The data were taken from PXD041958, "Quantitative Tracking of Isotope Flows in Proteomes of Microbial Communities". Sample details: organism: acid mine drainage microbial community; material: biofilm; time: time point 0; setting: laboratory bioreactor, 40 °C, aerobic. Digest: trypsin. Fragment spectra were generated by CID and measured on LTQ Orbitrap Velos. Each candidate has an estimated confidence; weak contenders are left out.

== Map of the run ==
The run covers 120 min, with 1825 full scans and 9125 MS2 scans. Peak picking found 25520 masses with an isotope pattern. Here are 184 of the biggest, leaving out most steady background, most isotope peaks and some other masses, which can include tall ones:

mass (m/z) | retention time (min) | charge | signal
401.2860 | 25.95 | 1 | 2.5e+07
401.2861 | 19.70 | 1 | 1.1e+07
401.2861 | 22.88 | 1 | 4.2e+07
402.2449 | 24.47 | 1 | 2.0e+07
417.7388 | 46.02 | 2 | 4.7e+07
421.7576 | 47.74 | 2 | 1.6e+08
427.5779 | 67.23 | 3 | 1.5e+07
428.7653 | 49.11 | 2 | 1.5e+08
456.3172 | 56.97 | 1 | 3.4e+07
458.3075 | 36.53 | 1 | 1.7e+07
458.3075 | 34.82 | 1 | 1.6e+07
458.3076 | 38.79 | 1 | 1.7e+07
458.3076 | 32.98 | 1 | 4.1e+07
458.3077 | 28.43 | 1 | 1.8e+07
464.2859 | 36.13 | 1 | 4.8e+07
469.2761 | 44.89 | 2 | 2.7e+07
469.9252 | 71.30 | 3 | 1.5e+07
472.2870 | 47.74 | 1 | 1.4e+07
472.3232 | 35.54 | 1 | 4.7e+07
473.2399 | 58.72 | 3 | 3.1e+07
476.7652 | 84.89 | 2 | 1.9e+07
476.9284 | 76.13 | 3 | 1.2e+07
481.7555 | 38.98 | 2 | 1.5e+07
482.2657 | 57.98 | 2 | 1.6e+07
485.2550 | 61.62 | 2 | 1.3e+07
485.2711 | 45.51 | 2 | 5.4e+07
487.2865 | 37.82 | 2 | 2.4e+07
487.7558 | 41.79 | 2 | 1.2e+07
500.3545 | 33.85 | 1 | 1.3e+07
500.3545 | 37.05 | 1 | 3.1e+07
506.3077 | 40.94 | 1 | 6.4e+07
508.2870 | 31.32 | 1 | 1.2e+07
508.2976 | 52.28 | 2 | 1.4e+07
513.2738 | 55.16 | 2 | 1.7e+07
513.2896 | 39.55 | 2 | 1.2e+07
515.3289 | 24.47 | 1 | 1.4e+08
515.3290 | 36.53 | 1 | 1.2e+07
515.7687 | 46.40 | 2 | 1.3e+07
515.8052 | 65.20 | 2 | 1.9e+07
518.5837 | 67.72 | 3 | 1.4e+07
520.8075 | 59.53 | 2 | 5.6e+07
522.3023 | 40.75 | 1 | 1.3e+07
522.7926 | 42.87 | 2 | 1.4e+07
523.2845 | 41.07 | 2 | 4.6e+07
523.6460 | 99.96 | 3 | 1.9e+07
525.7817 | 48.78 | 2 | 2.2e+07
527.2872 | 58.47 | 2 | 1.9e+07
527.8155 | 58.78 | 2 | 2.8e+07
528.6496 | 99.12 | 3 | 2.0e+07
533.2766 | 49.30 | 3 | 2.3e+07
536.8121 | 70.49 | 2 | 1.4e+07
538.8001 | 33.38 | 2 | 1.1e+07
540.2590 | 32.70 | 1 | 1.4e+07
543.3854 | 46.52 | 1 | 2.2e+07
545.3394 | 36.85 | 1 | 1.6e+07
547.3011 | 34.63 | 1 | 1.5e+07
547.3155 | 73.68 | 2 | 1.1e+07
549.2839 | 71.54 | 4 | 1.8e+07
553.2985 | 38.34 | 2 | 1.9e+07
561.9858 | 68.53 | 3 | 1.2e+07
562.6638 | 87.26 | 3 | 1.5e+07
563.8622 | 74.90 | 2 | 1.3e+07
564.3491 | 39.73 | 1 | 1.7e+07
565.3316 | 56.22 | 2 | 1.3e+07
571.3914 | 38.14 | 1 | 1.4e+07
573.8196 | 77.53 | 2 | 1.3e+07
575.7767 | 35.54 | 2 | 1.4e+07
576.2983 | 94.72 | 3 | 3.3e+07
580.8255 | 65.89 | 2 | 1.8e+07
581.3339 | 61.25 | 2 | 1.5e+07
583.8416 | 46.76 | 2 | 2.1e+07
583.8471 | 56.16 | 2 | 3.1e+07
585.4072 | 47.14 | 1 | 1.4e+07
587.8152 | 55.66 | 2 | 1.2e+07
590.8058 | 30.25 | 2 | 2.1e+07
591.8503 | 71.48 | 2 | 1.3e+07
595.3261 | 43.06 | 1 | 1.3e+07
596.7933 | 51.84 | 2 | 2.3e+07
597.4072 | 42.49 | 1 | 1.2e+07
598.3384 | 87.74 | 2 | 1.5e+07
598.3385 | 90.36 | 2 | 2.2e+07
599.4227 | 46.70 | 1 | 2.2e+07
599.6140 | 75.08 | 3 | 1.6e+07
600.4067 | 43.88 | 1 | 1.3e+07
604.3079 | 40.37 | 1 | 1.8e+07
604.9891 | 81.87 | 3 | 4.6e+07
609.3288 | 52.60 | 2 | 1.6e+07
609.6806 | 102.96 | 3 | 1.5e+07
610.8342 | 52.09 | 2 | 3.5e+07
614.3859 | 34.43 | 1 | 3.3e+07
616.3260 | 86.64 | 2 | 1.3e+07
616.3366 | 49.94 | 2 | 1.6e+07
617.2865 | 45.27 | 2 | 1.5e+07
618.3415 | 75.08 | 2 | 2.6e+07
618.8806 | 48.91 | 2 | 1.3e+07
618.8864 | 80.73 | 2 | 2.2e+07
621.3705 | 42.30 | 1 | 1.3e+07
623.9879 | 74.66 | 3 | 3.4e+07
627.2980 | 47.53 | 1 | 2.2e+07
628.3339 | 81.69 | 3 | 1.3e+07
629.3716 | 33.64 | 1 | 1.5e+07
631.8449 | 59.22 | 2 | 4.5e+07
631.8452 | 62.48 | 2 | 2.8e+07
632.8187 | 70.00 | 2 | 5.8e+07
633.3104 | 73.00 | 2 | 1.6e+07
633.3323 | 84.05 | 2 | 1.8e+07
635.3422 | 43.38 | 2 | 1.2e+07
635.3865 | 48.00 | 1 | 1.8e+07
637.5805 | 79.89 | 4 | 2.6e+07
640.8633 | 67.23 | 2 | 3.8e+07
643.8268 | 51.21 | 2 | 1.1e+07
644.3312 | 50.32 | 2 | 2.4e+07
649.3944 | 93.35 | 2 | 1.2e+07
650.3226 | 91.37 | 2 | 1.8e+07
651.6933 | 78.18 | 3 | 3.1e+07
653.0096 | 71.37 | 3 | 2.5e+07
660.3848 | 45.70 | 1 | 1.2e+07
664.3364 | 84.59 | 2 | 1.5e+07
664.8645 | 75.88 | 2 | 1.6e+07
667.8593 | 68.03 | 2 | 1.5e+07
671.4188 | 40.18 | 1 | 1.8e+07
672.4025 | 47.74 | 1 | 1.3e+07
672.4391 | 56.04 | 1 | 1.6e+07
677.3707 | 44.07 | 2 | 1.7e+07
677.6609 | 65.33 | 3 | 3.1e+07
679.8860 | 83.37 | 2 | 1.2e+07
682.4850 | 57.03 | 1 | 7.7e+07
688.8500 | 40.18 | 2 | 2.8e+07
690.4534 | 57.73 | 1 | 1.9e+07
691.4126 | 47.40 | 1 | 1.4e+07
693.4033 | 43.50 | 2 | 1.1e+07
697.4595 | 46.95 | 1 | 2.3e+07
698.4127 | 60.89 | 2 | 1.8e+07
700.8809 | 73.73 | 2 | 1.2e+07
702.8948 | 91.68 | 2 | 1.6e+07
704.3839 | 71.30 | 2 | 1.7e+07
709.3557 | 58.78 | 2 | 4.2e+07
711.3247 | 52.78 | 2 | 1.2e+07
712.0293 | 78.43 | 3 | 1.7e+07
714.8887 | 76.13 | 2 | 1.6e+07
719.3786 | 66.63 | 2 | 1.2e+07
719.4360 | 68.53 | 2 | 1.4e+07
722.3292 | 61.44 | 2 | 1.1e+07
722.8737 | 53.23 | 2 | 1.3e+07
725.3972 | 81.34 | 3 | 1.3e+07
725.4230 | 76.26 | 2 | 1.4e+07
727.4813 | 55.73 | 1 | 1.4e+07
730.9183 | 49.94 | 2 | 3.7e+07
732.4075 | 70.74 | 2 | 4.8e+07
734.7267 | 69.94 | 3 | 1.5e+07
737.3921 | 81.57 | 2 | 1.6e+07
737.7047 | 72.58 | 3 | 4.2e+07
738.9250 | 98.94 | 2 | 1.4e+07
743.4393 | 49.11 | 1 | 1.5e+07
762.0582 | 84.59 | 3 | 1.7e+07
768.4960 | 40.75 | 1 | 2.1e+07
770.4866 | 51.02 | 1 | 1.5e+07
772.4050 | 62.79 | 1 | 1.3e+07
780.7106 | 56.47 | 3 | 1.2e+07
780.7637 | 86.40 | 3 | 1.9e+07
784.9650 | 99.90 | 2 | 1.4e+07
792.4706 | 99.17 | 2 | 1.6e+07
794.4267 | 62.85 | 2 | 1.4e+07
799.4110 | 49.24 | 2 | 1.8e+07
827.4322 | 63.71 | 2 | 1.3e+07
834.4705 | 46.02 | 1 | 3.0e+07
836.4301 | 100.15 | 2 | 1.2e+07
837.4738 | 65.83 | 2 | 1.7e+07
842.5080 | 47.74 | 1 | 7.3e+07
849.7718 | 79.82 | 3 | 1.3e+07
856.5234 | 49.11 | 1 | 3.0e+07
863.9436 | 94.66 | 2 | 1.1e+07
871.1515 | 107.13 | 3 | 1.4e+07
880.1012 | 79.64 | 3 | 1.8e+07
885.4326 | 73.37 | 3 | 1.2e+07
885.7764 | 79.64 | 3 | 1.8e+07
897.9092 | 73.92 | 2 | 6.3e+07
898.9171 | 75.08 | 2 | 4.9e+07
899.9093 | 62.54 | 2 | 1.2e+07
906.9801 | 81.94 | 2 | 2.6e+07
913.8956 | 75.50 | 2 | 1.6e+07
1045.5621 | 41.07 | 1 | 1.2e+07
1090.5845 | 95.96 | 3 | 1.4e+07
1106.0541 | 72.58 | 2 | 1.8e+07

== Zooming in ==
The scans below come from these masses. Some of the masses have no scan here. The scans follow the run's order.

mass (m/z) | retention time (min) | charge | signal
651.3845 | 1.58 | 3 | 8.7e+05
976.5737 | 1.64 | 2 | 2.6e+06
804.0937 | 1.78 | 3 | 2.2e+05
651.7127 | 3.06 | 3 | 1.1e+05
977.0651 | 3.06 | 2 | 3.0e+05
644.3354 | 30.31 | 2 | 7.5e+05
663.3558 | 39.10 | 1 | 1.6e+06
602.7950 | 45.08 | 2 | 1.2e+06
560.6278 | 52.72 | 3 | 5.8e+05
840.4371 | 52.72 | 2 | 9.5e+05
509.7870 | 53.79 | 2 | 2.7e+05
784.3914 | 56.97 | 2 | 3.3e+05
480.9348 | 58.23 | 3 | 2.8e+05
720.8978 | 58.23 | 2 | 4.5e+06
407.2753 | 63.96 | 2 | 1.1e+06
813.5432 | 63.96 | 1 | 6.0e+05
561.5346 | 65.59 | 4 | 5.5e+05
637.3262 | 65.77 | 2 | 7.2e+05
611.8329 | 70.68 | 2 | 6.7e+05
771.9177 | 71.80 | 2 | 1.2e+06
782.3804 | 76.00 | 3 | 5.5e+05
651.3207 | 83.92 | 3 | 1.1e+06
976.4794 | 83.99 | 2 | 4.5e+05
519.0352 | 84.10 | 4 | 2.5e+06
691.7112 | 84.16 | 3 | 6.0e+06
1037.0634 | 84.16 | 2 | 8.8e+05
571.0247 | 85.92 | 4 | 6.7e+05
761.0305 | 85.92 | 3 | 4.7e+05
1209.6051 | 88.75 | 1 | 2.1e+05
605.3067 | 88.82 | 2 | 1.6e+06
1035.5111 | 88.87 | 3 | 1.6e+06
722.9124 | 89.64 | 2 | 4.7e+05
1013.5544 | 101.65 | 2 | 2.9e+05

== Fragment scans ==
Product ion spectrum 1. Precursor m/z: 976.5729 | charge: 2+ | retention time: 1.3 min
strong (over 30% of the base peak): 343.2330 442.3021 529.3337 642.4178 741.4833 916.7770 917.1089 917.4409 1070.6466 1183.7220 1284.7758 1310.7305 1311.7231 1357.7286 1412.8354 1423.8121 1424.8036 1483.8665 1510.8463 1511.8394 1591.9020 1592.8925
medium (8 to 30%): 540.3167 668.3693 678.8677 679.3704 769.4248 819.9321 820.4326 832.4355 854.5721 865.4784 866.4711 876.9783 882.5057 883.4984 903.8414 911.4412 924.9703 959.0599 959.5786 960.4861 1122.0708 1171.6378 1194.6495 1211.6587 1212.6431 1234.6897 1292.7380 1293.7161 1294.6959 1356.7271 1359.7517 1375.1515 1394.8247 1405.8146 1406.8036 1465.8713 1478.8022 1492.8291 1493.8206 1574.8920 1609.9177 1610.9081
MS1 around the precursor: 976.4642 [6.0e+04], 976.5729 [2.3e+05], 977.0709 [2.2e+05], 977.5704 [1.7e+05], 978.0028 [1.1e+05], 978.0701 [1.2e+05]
Annotated peaks:
* 343.2330 = y3
* 1070.6466 = y10
* 1592.8925 = b15-NH3
* 642.4178 = y6
* 529.3337 = y5
* 442.3021 = y4
* 1591.9020 = b15-H2O
* 1284.7758 = y12
* 1424.8036 = b13 iso1
* 1511.8394 = b14 iso1
* 1183.7220 = y11
* 1423.8121 = b13
* 1412.8354 = y13
* 741.4833 = y7
* 1311.7231 = b12 iso1
* 1483.8665 = y14
* 1510.8463 = b14
* 1310.7305 = b12
* 854.5721 = y8
* 882.5057 = b8
* 1493.8206 = b14-NH3
* 1610.9081 = b15 iso1
* 865.4784 = b8-NH3
* 1406.8036 = b13-NH3
* 1609.9177 = b15
* 1293.7161 = b12-NH3
* 1211.6587 = b11
* 1492.8291 = b14-H2O
* 668.3693 = b6
* 769.4248 = b7
* 540.3167 = b5
* 1465.8713 = y14-H2O
* 1394.8247 = y13-H2O
* 1194.6495 = b11-NH3
* 1405.8146 = b13-H2O
Leading candidate: LQNLAQTLSELVLSVPVK
P(correct): 99%

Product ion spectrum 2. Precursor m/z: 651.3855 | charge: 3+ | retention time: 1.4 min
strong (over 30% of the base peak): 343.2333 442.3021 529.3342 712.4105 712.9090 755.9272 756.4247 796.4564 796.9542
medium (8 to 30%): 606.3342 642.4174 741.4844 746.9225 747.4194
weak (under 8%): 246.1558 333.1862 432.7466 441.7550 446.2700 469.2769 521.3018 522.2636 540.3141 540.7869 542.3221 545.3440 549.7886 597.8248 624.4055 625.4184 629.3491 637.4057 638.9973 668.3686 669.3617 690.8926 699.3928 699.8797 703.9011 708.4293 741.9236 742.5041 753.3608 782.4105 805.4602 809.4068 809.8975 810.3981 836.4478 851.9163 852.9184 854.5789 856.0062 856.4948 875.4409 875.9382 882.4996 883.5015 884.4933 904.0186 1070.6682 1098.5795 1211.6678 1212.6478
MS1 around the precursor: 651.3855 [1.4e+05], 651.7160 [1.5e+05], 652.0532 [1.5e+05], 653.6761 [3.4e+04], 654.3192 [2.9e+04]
Same neutral mass as scan 1, in a different charge state and at about the same time. Shared peaks include scan 1's b8, b11, y3, y4, y5, y6, y7 and y8.
Annotated peaks:
* 442.3021 = y4
* 343.2333 = y3
* 529.3342 = y5
* 642.4174 = y6
* 741.4844 = y7
* 1098.5795 = b10
* 668.3686 = b6
* 1211.6678 = b11
* 624.4055 = y6-H2O
* 882.4996 = b8
* 540.3141 = b5
* 469.2769 = b4
* 854.5789 = y8
* 856.0062 = y16++
Leading candidate: LQNLAQTLSELVLSVPVK
P(correct): 99%

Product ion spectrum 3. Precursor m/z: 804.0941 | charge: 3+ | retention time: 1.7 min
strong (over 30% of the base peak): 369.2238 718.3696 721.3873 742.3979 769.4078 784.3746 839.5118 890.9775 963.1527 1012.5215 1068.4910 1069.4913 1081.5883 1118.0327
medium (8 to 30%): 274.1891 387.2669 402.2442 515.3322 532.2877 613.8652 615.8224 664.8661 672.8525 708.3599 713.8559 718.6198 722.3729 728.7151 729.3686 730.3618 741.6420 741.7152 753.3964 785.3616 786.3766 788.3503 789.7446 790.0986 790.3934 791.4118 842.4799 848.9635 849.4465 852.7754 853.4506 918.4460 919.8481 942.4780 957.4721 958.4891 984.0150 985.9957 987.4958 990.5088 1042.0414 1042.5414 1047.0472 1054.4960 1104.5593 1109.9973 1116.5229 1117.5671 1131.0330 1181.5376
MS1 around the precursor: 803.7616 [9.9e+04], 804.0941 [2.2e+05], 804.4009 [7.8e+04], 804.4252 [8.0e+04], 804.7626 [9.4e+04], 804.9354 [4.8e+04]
Annotated peaks: no ion series assigned
Leading candidate: no confident match

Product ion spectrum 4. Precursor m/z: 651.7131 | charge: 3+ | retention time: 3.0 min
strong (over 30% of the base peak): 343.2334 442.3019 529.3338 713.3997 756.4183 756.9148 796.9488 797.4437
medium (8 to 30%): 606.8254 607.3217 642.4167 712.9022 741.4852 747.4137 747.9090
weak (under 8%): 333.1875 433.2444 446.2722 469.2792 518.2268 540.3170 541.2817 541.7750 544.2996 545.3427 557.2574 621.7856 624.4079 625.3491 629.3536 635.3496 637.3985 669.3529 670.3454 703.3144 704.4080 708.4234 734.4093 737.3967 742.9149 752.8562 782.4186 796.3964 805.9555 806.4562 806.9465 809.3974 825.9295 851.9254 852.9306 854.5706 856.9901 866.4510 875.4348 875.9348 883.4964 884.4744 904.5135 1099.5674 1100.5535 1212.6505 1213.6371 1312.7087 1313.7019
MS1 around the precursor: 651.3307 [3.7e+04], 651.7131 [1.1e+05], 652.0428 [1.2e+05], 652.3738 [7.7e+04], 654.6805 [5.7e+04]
Relative to scan 2, the neutral mass is about 0.98 Da heavier. Shared peaks include scan 2's b4, b5, y3, y4, y5, y6, y7 and y8. Shifted by that mass: scan 2's b6 to 669.3529, b8 to 883.4964, b10 to 1099.5674, b11 to 1212.6505.
Annotated peaks:
* 442.3019 = y4
* 343.2334 = y3
* 529.3338 = y5
* 642.4167 = y6
* 741.4852 = y7
* 1099.5674 = b10
* 669.3529 = b6
* 1212.6505 = b11
* 854.5706 = y8
* 624.4079 = y6-H2O
* 883.4964 = b8
* 540.3170 = b5
* 734.4093 = y14-NH3++
* 866.4510 = b8-NH3
* 469.2792 = b4
Leading candidate: LQNLAQ(+0.98)TLSELVLSVPVK
P(correct): 95%

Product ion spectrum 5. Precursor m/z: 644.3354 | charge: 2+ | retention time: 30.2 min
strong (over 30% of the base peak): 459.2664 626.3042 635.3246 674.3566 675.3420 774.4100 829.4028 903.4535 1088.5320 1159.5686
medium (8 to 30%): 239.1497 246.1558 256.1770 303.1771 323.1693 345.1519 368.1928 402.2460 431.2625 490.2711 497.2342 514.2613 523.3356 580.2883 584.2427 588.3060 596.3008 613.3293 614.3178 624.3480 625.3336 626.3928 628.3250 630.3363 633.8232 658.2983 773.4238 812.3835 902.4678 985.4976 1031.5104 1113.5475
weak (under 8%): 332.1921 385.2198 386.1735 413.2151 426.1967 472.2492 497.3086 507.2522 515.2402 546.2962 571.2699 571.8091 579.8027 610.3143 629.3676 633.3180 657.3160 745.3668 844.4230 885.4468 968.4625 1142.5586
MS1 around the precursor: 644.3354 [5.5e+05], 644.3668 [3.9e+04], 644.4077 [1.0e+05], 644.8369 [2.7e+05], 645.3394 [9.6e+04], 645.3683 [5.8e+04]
Annotated peaks:
* 1159.5686 = y12
* 675.3420 = y7
* 1088.5320 = y11
* 459.2664 = y5
* 774.4100 = y8
* 903.4535 = y9
* 829.4028 = b8
* 635.3246 = p-H2O++
* 613.3293 = b6
* 303.1771 = y3
* 985.4976 = b10
* 368.1928 = b4-NH3
* 497.2342 = b5-NH3
* 588.3060 = y6
* 514.2613 = b5
* 1031.5104 = y10
* 239.1497 = b3-H2O
* 596.3008 = b6-NH3
* 580.2883 = y12++
* 1113.5475 = b12
* 246.1558 = y2
* 812.3835 = b8-NH3
* 402.2460 = y4
* 385.2198 = b4
* 885.4468 = y9-H2O
* 507.2522 = y10-H2O++
* 968.4625 = b10-NH3
Leading candidate: KAGQEVSQ(+0.98)GVGAR
P(correct): 99%

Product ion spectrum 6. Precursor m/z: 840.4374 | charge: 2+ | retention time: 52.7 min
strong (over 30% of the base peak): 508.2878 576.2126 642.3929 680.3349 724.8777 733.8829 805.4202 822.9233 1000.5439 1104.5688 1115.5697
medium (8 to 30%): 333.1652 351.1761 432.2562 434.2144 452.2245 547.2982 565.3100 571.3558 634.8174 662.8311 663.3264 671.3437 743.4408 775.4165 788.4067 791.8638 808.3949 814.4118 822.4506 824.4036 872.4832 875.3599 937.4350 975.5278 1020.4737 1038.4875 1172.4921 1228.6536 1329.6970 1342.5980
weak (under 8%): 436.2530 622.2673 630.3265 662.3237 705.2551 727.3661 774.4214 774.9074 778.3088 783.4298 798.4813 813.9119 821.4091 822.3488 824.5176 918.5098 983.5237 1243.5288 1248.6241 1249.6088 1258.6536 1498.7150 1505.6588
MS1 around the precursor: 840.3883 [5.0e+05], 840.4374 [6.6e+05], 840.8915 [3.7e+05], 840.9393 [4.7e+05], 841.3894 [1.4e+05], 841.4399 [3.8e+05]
Annotated peaks:
* 733.8829 = y13++
* 1115.5697 = y10
* 724.8777 = y13-H2O++
* 642.3929 = y6
* 1000.5439 = y9
* 680.3349 = b6
* 743.4408 = y7
* 1329.6970 = y12
* 1228.6536 = y11
* 547.2982 = b5-H2O
* 1038.4875 = b9
* 937.4350 = b8
* 872.4832 = y8
* 452.2245 = b4
* 432.2562 = y4
* 565.3100 = b5
* 351.1761 = b3
* 1020.4737 = b9-H2O
* 434.2144 = b4-H2O
* 808.3949 = b7
* 333.1652 = b3-H2O
* 1248.6241 = b11
* 662.3237 = b6-H2O
* 983.5237 = y9-NH3
* 774.9074 = y14-NH3++
Leading candidate: NVHTIDQETPISVAR
P(correct): 99%

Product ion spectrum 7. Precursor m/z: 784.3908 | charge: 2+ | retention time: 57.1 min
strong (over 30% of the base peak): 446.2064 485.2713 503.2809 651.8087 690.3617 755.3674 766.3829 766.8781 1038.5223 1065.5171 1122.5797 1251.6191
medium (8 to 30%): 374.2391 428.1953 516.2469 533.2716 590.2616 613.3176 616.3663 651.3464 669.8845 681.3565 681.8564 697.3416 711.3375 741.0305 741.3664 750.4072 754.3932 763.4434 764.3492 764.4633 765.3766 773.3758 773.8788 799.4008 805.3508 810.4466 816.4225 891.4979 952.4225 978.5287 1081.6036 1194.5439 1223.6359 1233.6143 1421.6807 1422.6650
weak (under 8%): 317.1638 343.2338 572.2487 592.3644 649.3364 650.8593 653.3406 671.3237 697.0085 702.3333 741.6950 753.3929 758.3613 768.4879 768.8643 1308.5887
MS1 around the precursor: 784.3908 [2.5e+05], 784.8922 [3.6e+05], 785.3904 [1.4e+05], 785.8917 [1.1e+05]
Annotated peaks:
* 690.3617 = y12++
* 1122.5797 = y10
* 1251.6191 = y11
* 503.2809 = y4
* 446.2064 = b4
* 485.2713 = y4-H2O
* 978.5287 = y8
* 1194.5439 = b11
* 763.4434 = y6
* 374.2391 = y3
* 616.3663 = y5
* 711.3375 = b13++
* 428.1953 = b4-H2O
* 1421.6807 = b13
* 891.4979 = y7
* 590.2616 = b6
* 952.4225 = b9
* 681.8564 = y12-NH3++
* 805.3508 = b8
* 681.3565 = y12-H2O++
* 1233.6143 = y11-H2O
* 1308.5887 = b12
* 317.1638 = b3
* 702.3333 = b13-H2O++
* 572.2487 = b6-H2O
Leading candidate: GMKEGSSQFIENIK
P(correct): 99%

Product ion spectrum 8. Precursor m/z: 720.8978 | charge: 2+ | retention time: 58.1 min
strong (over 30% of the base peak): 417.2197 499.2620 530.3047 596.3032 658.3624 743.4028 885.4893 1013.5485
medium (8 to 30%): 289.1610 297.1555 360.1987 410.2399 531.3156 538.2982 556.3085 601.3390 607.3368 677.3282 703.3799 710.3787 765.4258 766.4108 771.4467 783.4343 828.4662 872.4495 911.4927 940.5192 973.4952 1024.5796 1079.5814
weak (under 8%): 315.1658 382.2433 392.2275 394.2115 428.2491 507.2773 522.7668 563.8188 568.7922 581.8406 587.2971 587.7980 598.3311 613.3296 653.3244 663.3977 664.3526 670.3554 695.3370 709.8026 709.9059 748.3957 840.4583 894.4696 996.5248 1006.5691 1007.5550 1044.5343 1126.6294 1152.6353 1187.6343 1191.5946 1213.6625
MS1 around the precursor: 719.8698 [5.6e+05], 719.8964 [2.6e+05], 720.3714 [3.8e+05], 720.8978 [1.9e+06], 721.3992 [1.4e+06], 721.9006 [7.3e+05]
Annotated peaks:
* 658.3624 = y6
* 885.4893 = y9
* 1013.5485 = y10
* 596.3032 = b6-NH3
* 417.2197 = y3
* 530.3047 = y4
* 783.4343 = b8
* 766.4108 = b8-NH3
* 607.3368 = y12++
* 828.4662 = y8
* 556.3085 = b5
* 601.3390 = y5
* 297.1555 = b3-H2O
* 410.2399 = b4-H2O
* 771.4467 = y7
* 1024.5796 = b11
* 765.4258 = b8-H2O
* 538.2982 = b5-H2O
* 911.4927 = b10
* 289.1610 = y2
* 1007.5550 = b11-NH3
* 598.3311 = y12-H2O++
* 315.1658 = b3
* 1152.6353 = b12
* 1213.6625 = y12
* 1126.6294 = y11
* 563.8188 = y11++
* 894.4696 = b10-NH3
* 664.3526 = y13++
* 840.4583 = b9
* 996.5248 = y10-NH3
* 1006.5691 = b11-H2O
* 653.3244 = b7-NH3
* 428.2491 = b4
* 670.3554 = b7
* 613.3296 = b6
* 507.2773 = y10++
Leading candidate: INSIQGGIGAIQNR
P(correct): 99%

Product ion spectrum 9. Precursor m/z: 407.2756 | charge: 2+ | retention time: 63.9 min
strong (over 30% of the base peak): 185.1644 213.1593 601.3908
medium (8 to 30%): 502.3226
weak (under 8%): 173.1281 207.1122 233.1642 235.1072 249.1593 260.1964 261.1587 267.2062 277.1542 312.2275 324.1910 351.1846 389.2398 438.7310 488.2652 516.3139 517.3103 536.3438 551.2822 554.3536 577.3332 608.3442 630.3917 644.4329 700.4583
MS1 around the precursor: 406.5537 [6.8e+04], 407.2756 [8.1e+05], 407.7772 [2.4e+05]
Annotated peaks:
* 601.3908 = y5
* 213.1593 = b2
* 185.1644 = a2
* 502.3226 = y4
* 536.3438 = b5-H2O
* 260.1964 = y2
* 312.2275 = b3
* 554.3536 = b5
* 700.4583 = y6
* 389.2398 = y3
Leading candidate: IVVIELK
P(correct): 99%

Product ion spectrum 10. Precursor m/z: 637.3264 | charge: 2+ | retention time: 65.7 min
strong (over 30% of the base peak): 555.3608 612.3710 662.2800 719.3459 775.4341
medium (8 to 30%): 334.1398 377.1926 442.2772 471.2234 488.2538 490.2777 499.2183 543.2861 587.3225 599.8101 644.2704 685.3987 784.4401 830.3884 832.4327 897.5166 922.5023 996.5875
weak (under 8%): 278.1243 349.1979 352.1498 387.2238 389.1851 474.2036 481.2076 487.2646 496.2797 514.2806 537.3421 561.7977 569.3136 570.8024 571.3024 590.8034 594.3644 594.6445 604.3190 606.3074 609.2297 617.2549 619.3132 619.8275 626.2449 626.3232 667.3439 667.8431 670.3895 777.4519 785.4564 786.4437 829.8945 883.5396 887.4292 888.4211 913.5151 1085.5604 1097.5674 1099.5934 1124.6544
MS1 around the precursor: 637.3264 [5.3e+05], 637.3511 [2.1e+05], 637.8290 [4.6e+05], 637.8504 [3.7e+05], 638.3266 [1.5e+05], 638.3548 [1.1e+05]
Annotated peaks:
* 612.3710 = y6
* 775.4341 = y7
* 662.2800 = b5
* 543.2861 = y9++
* 499.2183 = b4
* 922.5023 = y8
* 334.1398 = b3-H2O
* 644.2704 = b5-H2O
* 599.8101 = b10++
* 471.2234 = a4
* 1097.5674 = b9
* 474.2036 = internal-YFY
* 387.2238 = y4
* 537.3421 = internal-PKPLT
* 1085.5604 = y9
* 594.3644 = y6-H2O
* 352.1498 = b3
* 887.4292 = b7
* 590.8034 = b10-H2O++
* 481.2076 = b4-H2O
Leading candidate: STYFYPKPLTG
P(correct): 99%

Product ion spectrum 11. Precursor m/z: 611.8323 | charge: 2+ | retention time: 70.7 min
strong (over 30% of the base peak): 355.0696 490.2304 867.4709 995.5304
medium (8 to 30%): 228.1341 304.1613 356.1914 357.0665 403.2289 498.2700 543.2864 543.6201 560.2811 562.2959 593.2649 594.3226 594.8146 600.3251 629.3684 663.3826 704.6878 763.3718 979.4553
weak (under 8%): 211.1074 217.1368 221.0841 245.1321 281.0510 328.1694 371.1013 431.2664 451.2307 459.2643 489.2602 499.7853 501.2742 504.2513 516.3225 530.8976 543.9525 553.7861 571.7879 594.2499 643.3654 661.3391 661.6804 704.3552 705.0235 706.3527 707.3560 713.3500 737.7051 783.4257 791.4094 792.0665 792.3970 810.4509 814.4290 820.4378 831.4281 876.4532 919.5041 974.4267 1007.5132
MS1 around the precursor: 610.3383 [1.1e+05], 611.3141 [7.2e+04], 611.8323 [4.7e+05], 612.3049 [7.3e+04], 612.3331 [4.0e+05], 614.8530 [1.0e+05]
Annotated peaks:
* 995.5304 = y8
* 867.4709 = y7
* 663.3826 = y5
* 228.1341 = b2
* 498.2700 = y8++
* 403.2289 = y3
* 356.1914 = b3
* 304.1613 = y2
* 562.2959 = y9++
* 560.2811 = b5
* 820.4378 = b7
* 707.3560 = b6
* 211.1074 = b2-NH3
* 553.7861 = y9-NH3++
* 810.4509 = y6
* 919.5041 = b8
Leading candidate: VQQGFFIVQ(+0.98)R
P(correct): 99%

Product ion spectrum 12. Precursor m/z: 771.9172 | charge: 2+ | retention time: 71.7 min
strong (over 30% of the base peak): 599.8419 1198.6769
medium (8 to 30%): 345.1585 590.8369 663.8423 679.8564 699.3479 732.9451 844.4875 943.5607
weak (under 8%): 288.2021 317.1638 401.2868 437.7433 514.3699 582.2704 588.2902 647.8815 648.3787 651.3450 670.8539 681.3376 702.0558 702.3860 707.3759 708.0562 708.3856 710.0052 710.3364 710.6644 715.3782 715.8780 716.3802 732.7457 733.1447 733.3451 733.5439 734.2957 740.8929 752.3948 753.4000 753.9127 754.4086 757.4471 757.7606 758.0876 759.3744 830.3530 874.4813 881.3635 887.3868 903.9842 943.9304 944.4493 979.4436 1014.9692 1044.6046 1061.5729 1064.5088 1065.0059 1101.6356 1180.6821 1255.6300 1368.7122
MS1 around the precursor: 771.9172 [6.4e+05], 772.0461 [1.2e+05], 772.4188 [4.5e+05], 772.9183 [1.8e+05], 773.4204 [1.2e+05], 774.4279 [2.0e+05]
Annotated peaks:
* 599.8419 = y11++
* 1198.6769 = y11
* 844.4875 = y7
* 679.8564 = y13++
* 590.8369 = y11-H2O++
* 699.3479 = b8
* 345.1585 = b4
* 943.5607 = y8
* 670.8539 = y13-H2O++
* 681.3376 = b8-H2O
* 401.2868 = y3
* 651.3450 = y12++
* 288.2021 = y2
* 514.3699 = y4
* 1044.6046 = y9
* 716.3802 = y14++ iso2
* 1368.7122 = b14
* 582.2704 = b7-H2O
* 317.1638 = a4
* 715.8780 = y14++ iso1
* 1255.6300 = b13
* 715.3782 = y14++
Leading candidate: LAGCPGTVSNELIIR
P(correct): 99%

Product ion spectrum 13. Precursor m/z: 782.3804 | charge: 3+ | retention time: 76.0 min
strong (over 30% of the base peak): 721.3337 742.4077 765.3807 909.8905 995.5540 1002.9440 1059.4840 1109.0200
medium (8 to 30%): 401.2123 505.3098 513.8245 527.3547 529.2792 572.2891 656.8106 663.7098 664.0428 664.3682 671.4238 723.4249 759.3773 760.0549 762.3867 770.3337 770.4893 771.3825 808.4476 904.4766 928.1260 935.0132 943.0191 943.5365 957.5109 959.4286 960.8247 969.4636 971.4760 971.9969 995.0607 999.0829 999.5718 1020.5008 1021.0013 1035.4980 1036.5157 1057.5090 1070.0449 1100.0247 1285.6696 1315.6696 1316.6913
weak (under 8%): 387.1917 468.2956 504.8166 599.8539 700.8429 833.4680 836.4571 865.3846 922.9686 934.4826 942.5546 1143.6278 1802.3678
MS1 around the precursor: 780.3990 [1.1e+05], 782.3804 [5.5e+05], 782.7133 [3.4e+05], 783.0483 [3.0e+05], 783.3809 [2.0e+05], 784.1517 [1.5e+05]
Annotated peaks:
* 1059.4840 = y18++
* 1109.0200 = y19++
* 721.3337 = y12++
* 1002.9440 = y17++
* 909.8905 = y15++
* 1035.4980 = b18++
* 656.8106 = y11++
* 904.4766 = b8
* 959.4286 = y16++
* 1100.0247 = b19++
* 527.3547 = b5
* 770.3337 = y13-NH3++
* 865.3846 = y7
* 387.1917 = y3-H2O
Leading candidate: KVLSVFDDQ(+0.98)GRFSPTFDEEK
P(correct): 98%

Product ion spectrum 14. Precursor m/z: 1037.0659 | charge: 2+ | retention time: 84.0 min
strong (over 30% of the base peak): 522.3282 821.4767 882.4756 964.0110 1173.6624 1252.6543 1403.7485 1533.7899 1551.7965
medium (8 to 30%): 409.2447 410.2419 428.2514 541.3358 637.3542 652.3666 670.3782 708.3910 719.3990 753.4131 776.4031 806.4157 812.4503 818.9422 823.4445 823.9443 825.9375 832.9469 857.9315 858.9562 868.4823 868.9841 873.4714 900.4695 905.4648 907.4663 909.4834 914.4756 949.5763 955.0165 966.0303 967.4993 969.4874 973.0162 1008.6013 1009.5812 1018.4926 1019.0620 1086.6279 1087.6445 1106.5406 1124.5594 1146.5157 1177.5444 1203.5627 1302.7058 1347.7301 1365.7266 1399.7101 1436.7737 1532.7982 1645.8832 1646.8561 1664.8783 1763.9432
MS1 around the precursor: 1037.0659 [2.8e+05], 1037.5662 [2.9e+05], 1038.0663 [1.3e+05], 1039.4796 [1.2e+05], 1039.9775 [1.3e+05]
Annotated peaks:
* 1551.7965 = b15
* 522.3282 = y4
* 882.4756 = b17++
* 1403.7485 = y12
* 1173.6624 = y10
* 964.0110 = b18++
* 821.4767 = y7
* 1252.6543 = b12
* 1533.7899 = b15-H2O
* 1763.9432 = b17
* 1664.8783 = b16
* 1532.7982 = y13
* 708.3910 = y6
* 949.5763 = y8
* 1436.7737 = b14
* 637.3542 = y5
* 1302.7058 = y11
* 1086.6279 = y9
* 1347.7301 = b13-H2O
* 873.4714 = b17-H2O++
* 409.2447 = y3
* 832.9469 = b16++
* 776.4031 = b15++
* 1124.5594 = b11
* 1365.7266 = b13
* 909.4834 = y16++
* 823.9443 = b16-H2O++
* 753.4131 = b8-H2O
* 670.3782 = b7
* 1106.5406 = b11-H2O
* 1645.8832 = y14
* 1646.8561 = b16-H2O
* 900.4695 = b9
* 969.4874 = b10-H2O
* 823.4445 = y14++
* 955.0165 = b18-H2O++
* 652.3666 = b7-H2O
* 410.2419 = b5-H2O
* 428.2514 = b5
* 858.9562 = y15++
* 966.0303 = y17++
* 541.3358 = b6
Leading candidate: AALTALQ(+0.98)TESHKLADIVYK
P(correct): 99%

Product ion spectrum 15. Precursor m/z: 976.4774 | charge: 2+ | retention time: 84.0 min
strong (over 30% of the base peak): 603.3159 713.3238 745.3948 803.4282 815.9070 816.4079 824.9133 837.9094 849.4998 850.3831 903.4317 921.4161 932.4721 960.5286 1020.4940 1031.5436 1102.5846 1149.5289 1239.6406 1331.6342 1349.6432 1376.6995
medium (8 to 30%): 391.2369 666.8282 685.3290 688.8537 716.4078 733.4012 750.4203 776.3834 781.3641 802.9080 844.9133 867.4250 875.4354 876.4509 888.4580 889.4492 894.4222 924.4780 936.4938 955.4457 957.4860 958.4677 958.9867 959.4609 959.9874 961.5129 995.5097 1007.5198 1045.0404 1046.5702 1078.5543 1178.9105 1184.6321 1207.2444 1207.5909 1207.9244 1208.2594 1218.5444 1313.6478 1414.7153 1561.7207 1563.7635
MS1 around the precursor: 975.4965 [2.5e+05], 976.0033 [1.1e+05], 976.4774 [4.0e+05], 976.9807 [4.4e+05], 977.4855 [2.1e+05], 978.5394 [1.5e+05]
Annotated peaks:
* 603.3159 = y5
* 1239.6406 = y11
* 1102.5846 = y10
* 1331.6342 = b12-H2O
* 803.4282 = y7
* 713.3238 = b6
* 1349.6432 = b12
* 850.3831 = b7
* 745.3948 = y13++
* 1031.5436 = y9
* 1149.5289 = b10
* 903.4317 = b16++
* 921.4161 = b8
* 932.4721 = y8
* 837.9094 = b15++
* 1020.4940 = b9
* 1376.6995 = y12
* 1561.7207 = b14
* 688.8537 = y12++
* 781.3641 = b14++
* 802.9080 = y14++
* 391.2369 = y3
* 716.4078 = y6
* 867.4250 = y15++
* 894.4222 = b16-H2O++
* 685.3290 = a6
* 1218.5444 = b11-H2O
Leading candidate: AFEDIHHAVESLPDLMK
P(correct): 99%

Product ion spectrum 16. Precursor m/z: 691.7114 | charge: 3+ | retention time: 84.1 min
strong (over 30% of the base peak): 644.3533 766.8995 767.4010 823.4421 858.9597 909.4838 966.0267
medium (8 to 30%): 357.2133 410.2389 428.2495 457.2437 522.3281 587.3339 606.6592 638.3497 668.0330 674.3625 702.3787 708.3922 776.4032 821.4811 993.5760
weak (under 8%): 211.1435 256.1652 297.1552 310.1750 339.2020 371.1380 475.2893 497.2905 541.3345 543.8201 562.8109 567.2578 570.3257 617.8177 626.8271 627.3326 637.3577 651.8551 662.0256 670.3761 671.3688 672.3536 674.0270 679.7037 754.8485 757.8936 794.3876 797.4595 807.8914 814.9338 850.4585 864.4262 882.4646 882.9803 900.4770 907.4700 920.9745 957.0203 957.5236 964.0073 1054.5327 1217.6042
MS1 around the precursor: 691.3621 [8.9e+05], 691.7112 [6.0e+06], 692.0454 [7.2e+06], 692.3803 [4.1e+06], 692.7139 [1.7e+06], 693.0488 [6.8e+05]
The same neutral mass as scan 14, in a different charge state and at about the same time. Shared peaks include that scan's y4, y5, y6, y7, y14++, y15++, y16++ and y17++.
Annotated peaks:
* 909.4838 = y16++
* 644.3533 = y17+++
* 858.9597 = y15++
* 823.4421 = y14++
* 767.4010 = b15-H2O++
* 966.0267 = y17++
* 766.8995 = y13++
* 522.3281 = y4
* 606.6592 = y16+++
* 668.0330 = y18+++
* 410.2389 = b5-H2O
* 776.4032 = b15++
* 587.3339 = y10++
* 702.3787 = y12++
* 821.4811 = y7
* 428.2495 = b5
* 674.3625 = b13-H2O++
* 708.3922 = y6
* 357.2133 = b4
* 957.5236 = y17-H2O++ iso1
* 310.1750 = y2
* 541.3345 = b6
* 651.8551 = y11++
* 757.8936 = y13-H2O++
* 957.0203 = y17-H2O++
* 339.2020 = b4-H2O
* 670.3761 = b7
* 964.0073 = b18++
* 617.8177 = b12-H2O++
* 627.3326 = b12++ iso1
* 543.8201 = y9++
* 475.2893 = y8++
* 637.3577 = y5
* 626.8271 = b12++
* 814.9338 = y14-NH3++
* 256.1652 = b3
Leading candidate: AALTALQ(+0.98)TESHKLADIVYK
P(correct): 99%

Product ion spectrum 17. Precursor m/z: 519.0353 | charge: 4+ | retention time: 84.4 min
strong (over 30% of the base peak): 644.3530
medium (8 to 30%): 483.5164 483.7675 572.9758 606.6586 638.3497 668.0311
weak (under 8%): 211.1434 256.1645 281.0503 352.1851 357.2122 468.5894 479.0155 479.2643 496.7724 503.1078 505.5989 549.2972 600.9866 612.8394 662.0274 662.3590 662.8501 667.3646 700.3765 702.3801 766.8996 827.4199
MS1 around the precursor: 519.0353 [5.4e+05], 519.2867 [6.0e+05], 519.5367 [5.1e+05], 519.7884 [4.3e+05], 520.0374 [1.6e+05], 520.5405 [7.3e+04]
The same neutral mass as scan 16, in a different charge state and at about the same time. Recurring here: that scan's b3, b4, y12++, y13++, y16+++, y17+++ and y18+++.
Annotated peaks:
* 644.3530 = y17+++
* 606.6586 = y16+++
* 483.7675 = y17++++ iso1
* 483.5164 = y17++++
* 668.0311 = y18+++
* 572.9758 = y15+++
* 549.2972 = y14+++
* 702.3801 = y12++
* 468.5894 = y12+++
* 256.1645 = b3
* 357.2122 = b4
* 766.8996 = y13++
Leading candidate: AALTALQ(+0.98)TESHKLADIVYK
P(correct): 85%
Other contenders: something else (prob. 15%)

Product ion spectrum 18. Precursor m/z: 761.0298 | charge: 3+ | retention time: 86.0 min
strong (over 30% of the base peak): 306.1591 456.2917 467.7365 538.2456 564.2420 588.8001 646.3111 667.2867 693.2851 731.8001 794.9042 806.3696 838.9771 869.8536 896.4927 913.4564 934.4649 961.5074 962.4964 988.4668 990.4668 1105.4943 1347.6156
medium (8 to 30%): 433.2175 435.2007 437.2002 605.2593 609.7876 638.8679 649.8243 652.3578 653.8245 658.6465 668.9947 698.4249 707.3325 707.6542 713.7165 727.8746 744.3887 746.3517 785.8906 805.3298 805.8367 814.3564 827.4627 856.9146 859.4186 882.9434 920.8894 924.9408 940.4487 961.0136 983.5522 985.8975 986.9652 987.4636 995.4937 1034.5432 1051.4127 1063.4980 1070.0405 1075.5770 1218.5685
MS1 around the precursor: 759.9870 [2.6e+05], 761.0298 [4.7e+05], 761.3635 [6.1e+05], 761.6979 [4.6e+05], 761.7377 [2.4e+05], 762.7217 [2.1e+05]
Annotated peaks:
* 806.3696 = y6
* 693.2851 = y5
* 306.1591 = y2
* 1347.6156 = b11
* 988.4668 = b16++
* 1105.4943 = b9
* 588.8001 = y9++
* 794.9042 = b13++
* 646.3111 = y10++
* 934.4649 = y7
* 990.4668 = b8
* 467.7365 = y7++
* 564.2420 = y4
* 924.9408 = y15++
* 668.9947 = y16+++
* 859.4186 = b14++
* 1218.5685 = b10
* 1063.4980 = y8
* 433.2175 = b3
* 785.8906 = b13-H2O++
* 609.7876 = b10++
* 435.2007 = y3
* 746.3517 = b6-H2O
Leading candidate: FERPFSPEDLEKIEEEMR
P(correct): 99%

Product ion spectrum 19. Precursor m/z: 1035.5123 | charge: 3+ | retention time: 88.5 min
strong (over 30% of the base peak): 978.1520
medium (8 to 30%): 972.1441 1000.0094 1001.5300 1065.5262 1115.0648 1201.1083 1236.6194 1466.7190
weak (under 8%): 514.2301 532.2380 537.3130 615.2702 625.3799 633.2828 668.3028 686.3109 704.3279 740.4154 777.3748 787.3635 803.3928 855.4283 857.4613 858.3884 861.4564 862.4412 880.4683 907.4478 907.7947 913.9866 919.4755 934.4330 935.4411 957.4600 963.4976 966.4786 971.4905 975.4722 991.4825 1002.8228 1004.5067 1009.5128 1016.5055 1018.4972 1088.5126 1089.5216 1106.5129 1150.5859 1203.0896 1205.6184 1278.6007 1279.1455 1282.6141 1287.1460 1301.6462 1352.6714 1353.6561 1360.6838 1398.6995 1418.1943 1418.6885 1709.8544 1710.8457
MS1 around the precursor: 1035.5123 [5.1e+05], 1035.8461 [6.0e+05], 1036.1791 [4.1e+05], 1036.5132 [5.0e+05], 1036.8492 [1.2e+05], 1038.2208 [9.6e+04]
Annotated peaks:
* 978.1520 = y27+++
* 1466.7190 = y27++
* 1115.0648 = y20++
* 1000.0094 = y18++
* 1065.5262 = y19++
* 1201.1083 = y22++
* 1236.6194 = y23++
* 1287.1460 = y24++
* 1150.5859 = y21++
* 913.9866 = y16++
* 1418.6885 = y26++ iso1
* 1360.6838 = y25++
* 686.3109 = b7-H2O
* 625.3799 = y11++
* 957.4600 = b10-H2O
* 704.3279 = b7
* 971.4905 = y17++
* 532.2380 = b5
* 787.3635 = b8-H2O
* 1106.5129 = b11
* 514.2301 = b5-H2O
* 858.3884 = b9-H2O
* 975.4722 = b10
* 1089.5216 = b11-H2O iso1
* 1088.5126 = b11-H2O
* 633.2828 = b6
* 615.2702 = b6-H2O
* 991.4825 = y18-NH3++
* 1418.1943 = y26++
Leading candidate: TAPDFTATAVMGDNSFNDKFTLSEVLKGK
P(correct): 90%

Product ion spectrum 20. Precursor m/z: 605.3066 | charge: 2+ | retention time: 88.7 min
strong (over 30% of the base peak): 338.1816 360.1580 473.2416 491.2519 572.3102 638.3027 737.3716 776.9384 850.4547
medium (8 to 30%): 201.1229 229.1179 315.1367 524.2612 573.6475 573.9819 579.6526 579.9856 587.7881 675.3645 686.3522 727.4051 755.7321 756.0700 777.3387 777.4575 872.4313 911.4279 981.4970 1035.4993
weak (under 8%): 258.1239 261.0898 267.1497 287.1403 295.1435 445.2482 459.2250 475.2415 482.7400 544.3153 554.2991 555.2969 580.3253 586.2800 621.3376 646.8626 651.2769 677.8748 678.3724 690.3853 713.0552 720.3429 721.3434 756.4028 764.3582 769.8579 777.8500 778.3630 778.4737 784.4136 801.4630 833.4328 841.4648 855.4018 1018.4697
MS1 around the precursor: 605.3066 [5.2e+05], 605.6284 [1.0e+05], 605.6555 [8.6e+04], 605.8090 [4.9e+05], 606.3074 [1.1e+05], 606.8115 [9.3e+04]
Annotated peaks:
* 638.3027 = y4
* 737.3716 = y5
* 572.3102 = b5
* 473.2416 = b4
* 850.4547 = y6
* 360.1580 = b3
* 491.2519 = y7++
* 338.1816 = y2
* 981.4970 = y7
* 524.2612 = y3
* 201.1229 = a2
* 872.4313 = b7
* 229.1179 = b2
* 686.3522 = b6
* 1035.4993 = b8
* 554.2991 = b5-H2O
* 482.7400 = y7-NH3++
* 833.4328 = y6-NH3
* 720.3429 = y5-NH3
* 544.3153 = a5
* 855.4018 = b7-NH3
* 445.2482 = a4
* 1018.4697 = b8-NH3
Leading candidate: DLMLVNWYR
P(correct): 99%

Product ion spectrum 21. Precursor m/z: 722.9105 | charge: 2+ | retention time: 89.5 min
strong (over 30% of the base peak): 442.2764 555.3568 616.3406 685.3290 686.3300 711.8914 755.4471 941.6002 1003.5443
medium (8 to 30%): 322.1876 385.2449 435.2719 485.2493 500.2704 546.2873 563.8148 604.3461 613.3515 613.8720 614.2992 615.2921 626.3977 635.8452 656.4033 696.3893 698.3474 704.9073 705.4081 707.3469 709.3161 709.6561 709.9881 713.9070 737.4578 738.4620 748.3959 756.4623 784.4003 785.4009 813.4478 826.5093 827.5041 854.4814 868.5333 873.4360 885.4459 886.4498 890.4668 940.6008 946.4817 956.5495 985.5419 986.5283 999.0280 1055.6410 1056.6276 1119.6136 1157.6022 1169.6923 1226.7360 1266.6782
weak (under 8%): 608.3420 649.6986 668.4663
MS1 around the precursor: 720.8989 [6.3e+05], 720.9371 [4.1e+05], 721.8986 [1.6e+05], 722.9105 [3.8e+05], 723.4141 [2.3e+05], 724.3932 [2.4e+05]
Annotated peaks:
* 442.2764 = y4
* 555.3568 = y5
* 1003.5443 = b9
* 755.4471 = y7
* 986.5283 = b9-NH3
* 626.3977 = y6
* 873.4360 = b8-NH3
* 713.9070 = p-H2O++
* 985.5419 = b9-H2O
* 890.4668 = b8
* 868.5333 = y8
* 1169.6923 = y11
* 1157.6022 = b11
Leading candidate: QFLSTLEALPGIR
P(correct): 99%

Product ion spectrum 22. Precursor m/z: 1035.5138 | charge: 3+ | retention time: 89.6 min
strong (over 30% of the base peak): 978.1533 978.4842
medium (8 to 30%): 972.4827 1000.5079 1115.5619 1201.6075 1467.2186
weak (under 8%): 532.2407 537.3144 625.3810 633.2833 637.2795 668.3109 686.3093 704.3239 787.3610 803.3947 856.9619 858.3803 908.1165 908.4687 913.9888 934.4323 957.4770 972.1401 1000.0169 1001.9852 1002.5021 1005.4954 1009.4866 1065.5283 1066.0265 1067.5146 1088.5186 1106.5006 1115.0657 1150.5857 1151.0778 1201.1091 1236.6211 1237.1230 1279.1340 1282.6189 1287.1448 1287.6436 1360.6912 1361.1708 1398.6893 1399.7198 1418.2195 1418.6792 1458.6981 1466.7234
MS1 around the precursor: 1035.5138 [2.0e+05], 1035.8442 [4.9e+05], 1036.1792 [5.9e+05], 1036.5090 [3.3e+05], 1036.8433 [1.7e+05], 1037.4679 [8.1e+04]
Same precursor as scan 19. The peaks in common include that scan's y21++, y22++, y23++, y24++, y25++, y26++, y27++ and y27+++.
Annotated peaks:
* 978.4842 = y27+++ iso1
* 978.1533 = y27+++
* 1467.2186 = y27++ iso1
* 1115.5619 = y20++ iso1
* 1201.6075 = y22++ iso1
* 1066.0265 = y19++ iso1
* 1151.0778 = y21++ iso1
* 1287.6436 = y24++ iso1
* 1237.1230 = y23++ iso1
* 1466.7234 = y27++
* 1000.0169 = y18++
* 1115.0657 = y20++
* 1065.5283 = y19++
* 1201.1091 = y22++
* 1150.5857 = y21++
* 1236.6211 = y23++
* 1287.1448 = y24++
* 913.9888 = y16++
* 856.9619 = y15++
* 1360.6912 = y25++
* 686.3093 = b7-H2O
* 625.3810 = y11++
* 633.2833 = b6
* 957.4770 = b10-H2O
* 1088.5186 = b11-H2O
* 1106.5006 = b11
* 787.3610 = b8-H2O
* 704.3239 = b7
* 1418.2195 = y26++
* 532.2407 = b5
Leading candidate: TAPDFTATAVMGDNSFNDKFTLSEVLKGK
P(correct): 90%

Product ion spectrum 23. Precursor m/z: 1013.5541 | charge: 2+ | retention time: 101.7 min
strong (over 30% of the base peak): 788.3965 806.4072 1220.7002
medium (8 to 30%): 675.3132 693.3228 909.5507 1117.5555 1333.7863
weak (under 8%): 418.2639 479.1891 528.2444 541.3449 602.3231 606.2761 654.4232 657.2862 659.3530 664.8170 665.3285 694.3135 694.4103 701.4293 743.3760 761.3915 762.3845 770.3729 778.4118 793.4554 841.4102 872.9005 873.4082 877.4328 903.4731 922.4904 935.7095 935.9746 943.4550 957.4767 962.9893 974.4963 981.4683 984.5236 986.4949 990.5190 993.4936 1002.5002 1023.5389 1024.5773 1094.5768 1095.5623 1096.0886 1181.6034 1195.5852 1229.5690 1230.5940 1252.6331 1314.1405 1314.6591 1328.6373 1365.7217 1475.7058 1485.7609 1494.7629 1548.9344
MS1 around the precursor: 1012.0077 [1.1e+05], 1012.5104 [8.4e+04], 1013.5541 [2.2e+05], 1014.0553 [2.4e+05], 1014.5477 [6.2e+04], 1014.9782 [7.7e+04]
Annotated peaks:
* 1220.7002 = y12
* 806.4072 = b6
* 788.3965 = b6-H2O
* 909.5507 = y9
* 1333.7863 = y13
* 693.3228 = b5
* 1117.5555 = b9
* 675.3132 = b5-H2O
* 778.4118 = a6
* 541.3449 = y5
* 1024.5773 = y10
* 984.5236 = b8-H2O
* 1485.7609 = b13
* 665.3285 = a5
* 654.4232 = y6
* 479.1891 = b3
Leading candidate: YWETLLPVDPGTLGPVLR
P(correct): 90%

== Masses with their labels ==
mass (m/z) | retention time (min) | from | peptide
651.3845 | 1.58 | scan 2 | LQNLAQTLSELVLSVPVK
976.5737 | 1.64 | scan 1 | LQNLAQTLSELVLSVPVK
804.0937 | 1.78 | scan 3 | unknown
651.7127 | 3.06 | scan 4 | LQNLAQ(+0.98)TLSELVLSVPVK
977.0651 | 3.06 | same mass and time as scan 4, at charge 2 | LQNLAQ(+0.98)TLSELVLSVPVK
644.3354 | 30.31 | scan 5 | KAGQEVSQ(+0.98)GVGAR
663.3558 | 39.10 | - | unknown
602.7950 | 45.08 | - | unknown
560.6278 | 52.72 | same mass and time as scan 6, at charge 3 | NVHTIDQETPISVAR
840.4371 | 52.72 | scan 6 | NVHTIDQETPISVAR
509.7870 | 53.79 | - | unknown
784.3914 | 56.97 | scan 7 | GMKEGSSQFIENIK
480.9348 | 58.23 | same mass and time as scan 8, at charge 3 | INSIQGGIGAIQNR
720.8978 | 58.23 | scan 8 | INSIQGGIGAIQNR
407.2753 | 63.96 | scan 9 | IVVIELK
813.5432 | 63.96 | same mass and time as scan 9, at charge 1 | IVVIELK
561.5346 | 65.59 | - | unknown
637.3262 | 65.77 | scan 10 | STYFYPKPLTG
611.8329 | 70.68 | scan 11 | VQQGFFIVQ(+0.98)R
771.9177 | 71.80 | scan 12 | LAGCPGTVSNELIIR
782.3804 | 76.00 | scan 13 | KVLSVFDDQ(+0.98)GRFSPTFDEEK
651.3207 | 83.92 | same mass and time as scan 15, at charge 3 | AFEDIHHAVESLPDLMK
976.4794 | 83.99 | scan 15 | AFEDIHHAVESLPDLMK
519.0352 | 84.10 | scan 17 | AALTALQ(+0.98)TESHKLADIVYK
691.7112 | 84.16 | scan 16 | AALTALQ(+0.98)TESHKLADIVYK
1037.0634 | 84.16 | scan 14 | AALTALQ(+0.98)TESHKLADIVYK
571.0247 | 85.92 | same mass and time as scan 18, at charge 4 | FERPFSPEDLEKIEEEMR
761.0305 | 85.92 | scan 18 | FERPFSPEDLEKIEEEMR
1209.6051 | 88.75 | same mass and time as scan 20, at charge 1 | DLMLVNWYR
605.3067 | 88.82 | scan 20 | DLMLVNWYR
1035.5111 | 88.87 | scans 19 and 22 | TAPDFTATAVMGDNSFNDKFTLSEVLKGK
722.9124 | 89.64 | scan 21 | QFLSTLEALPGIR
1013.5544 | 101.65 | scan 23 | YWETLLPVDPGTLGPVLR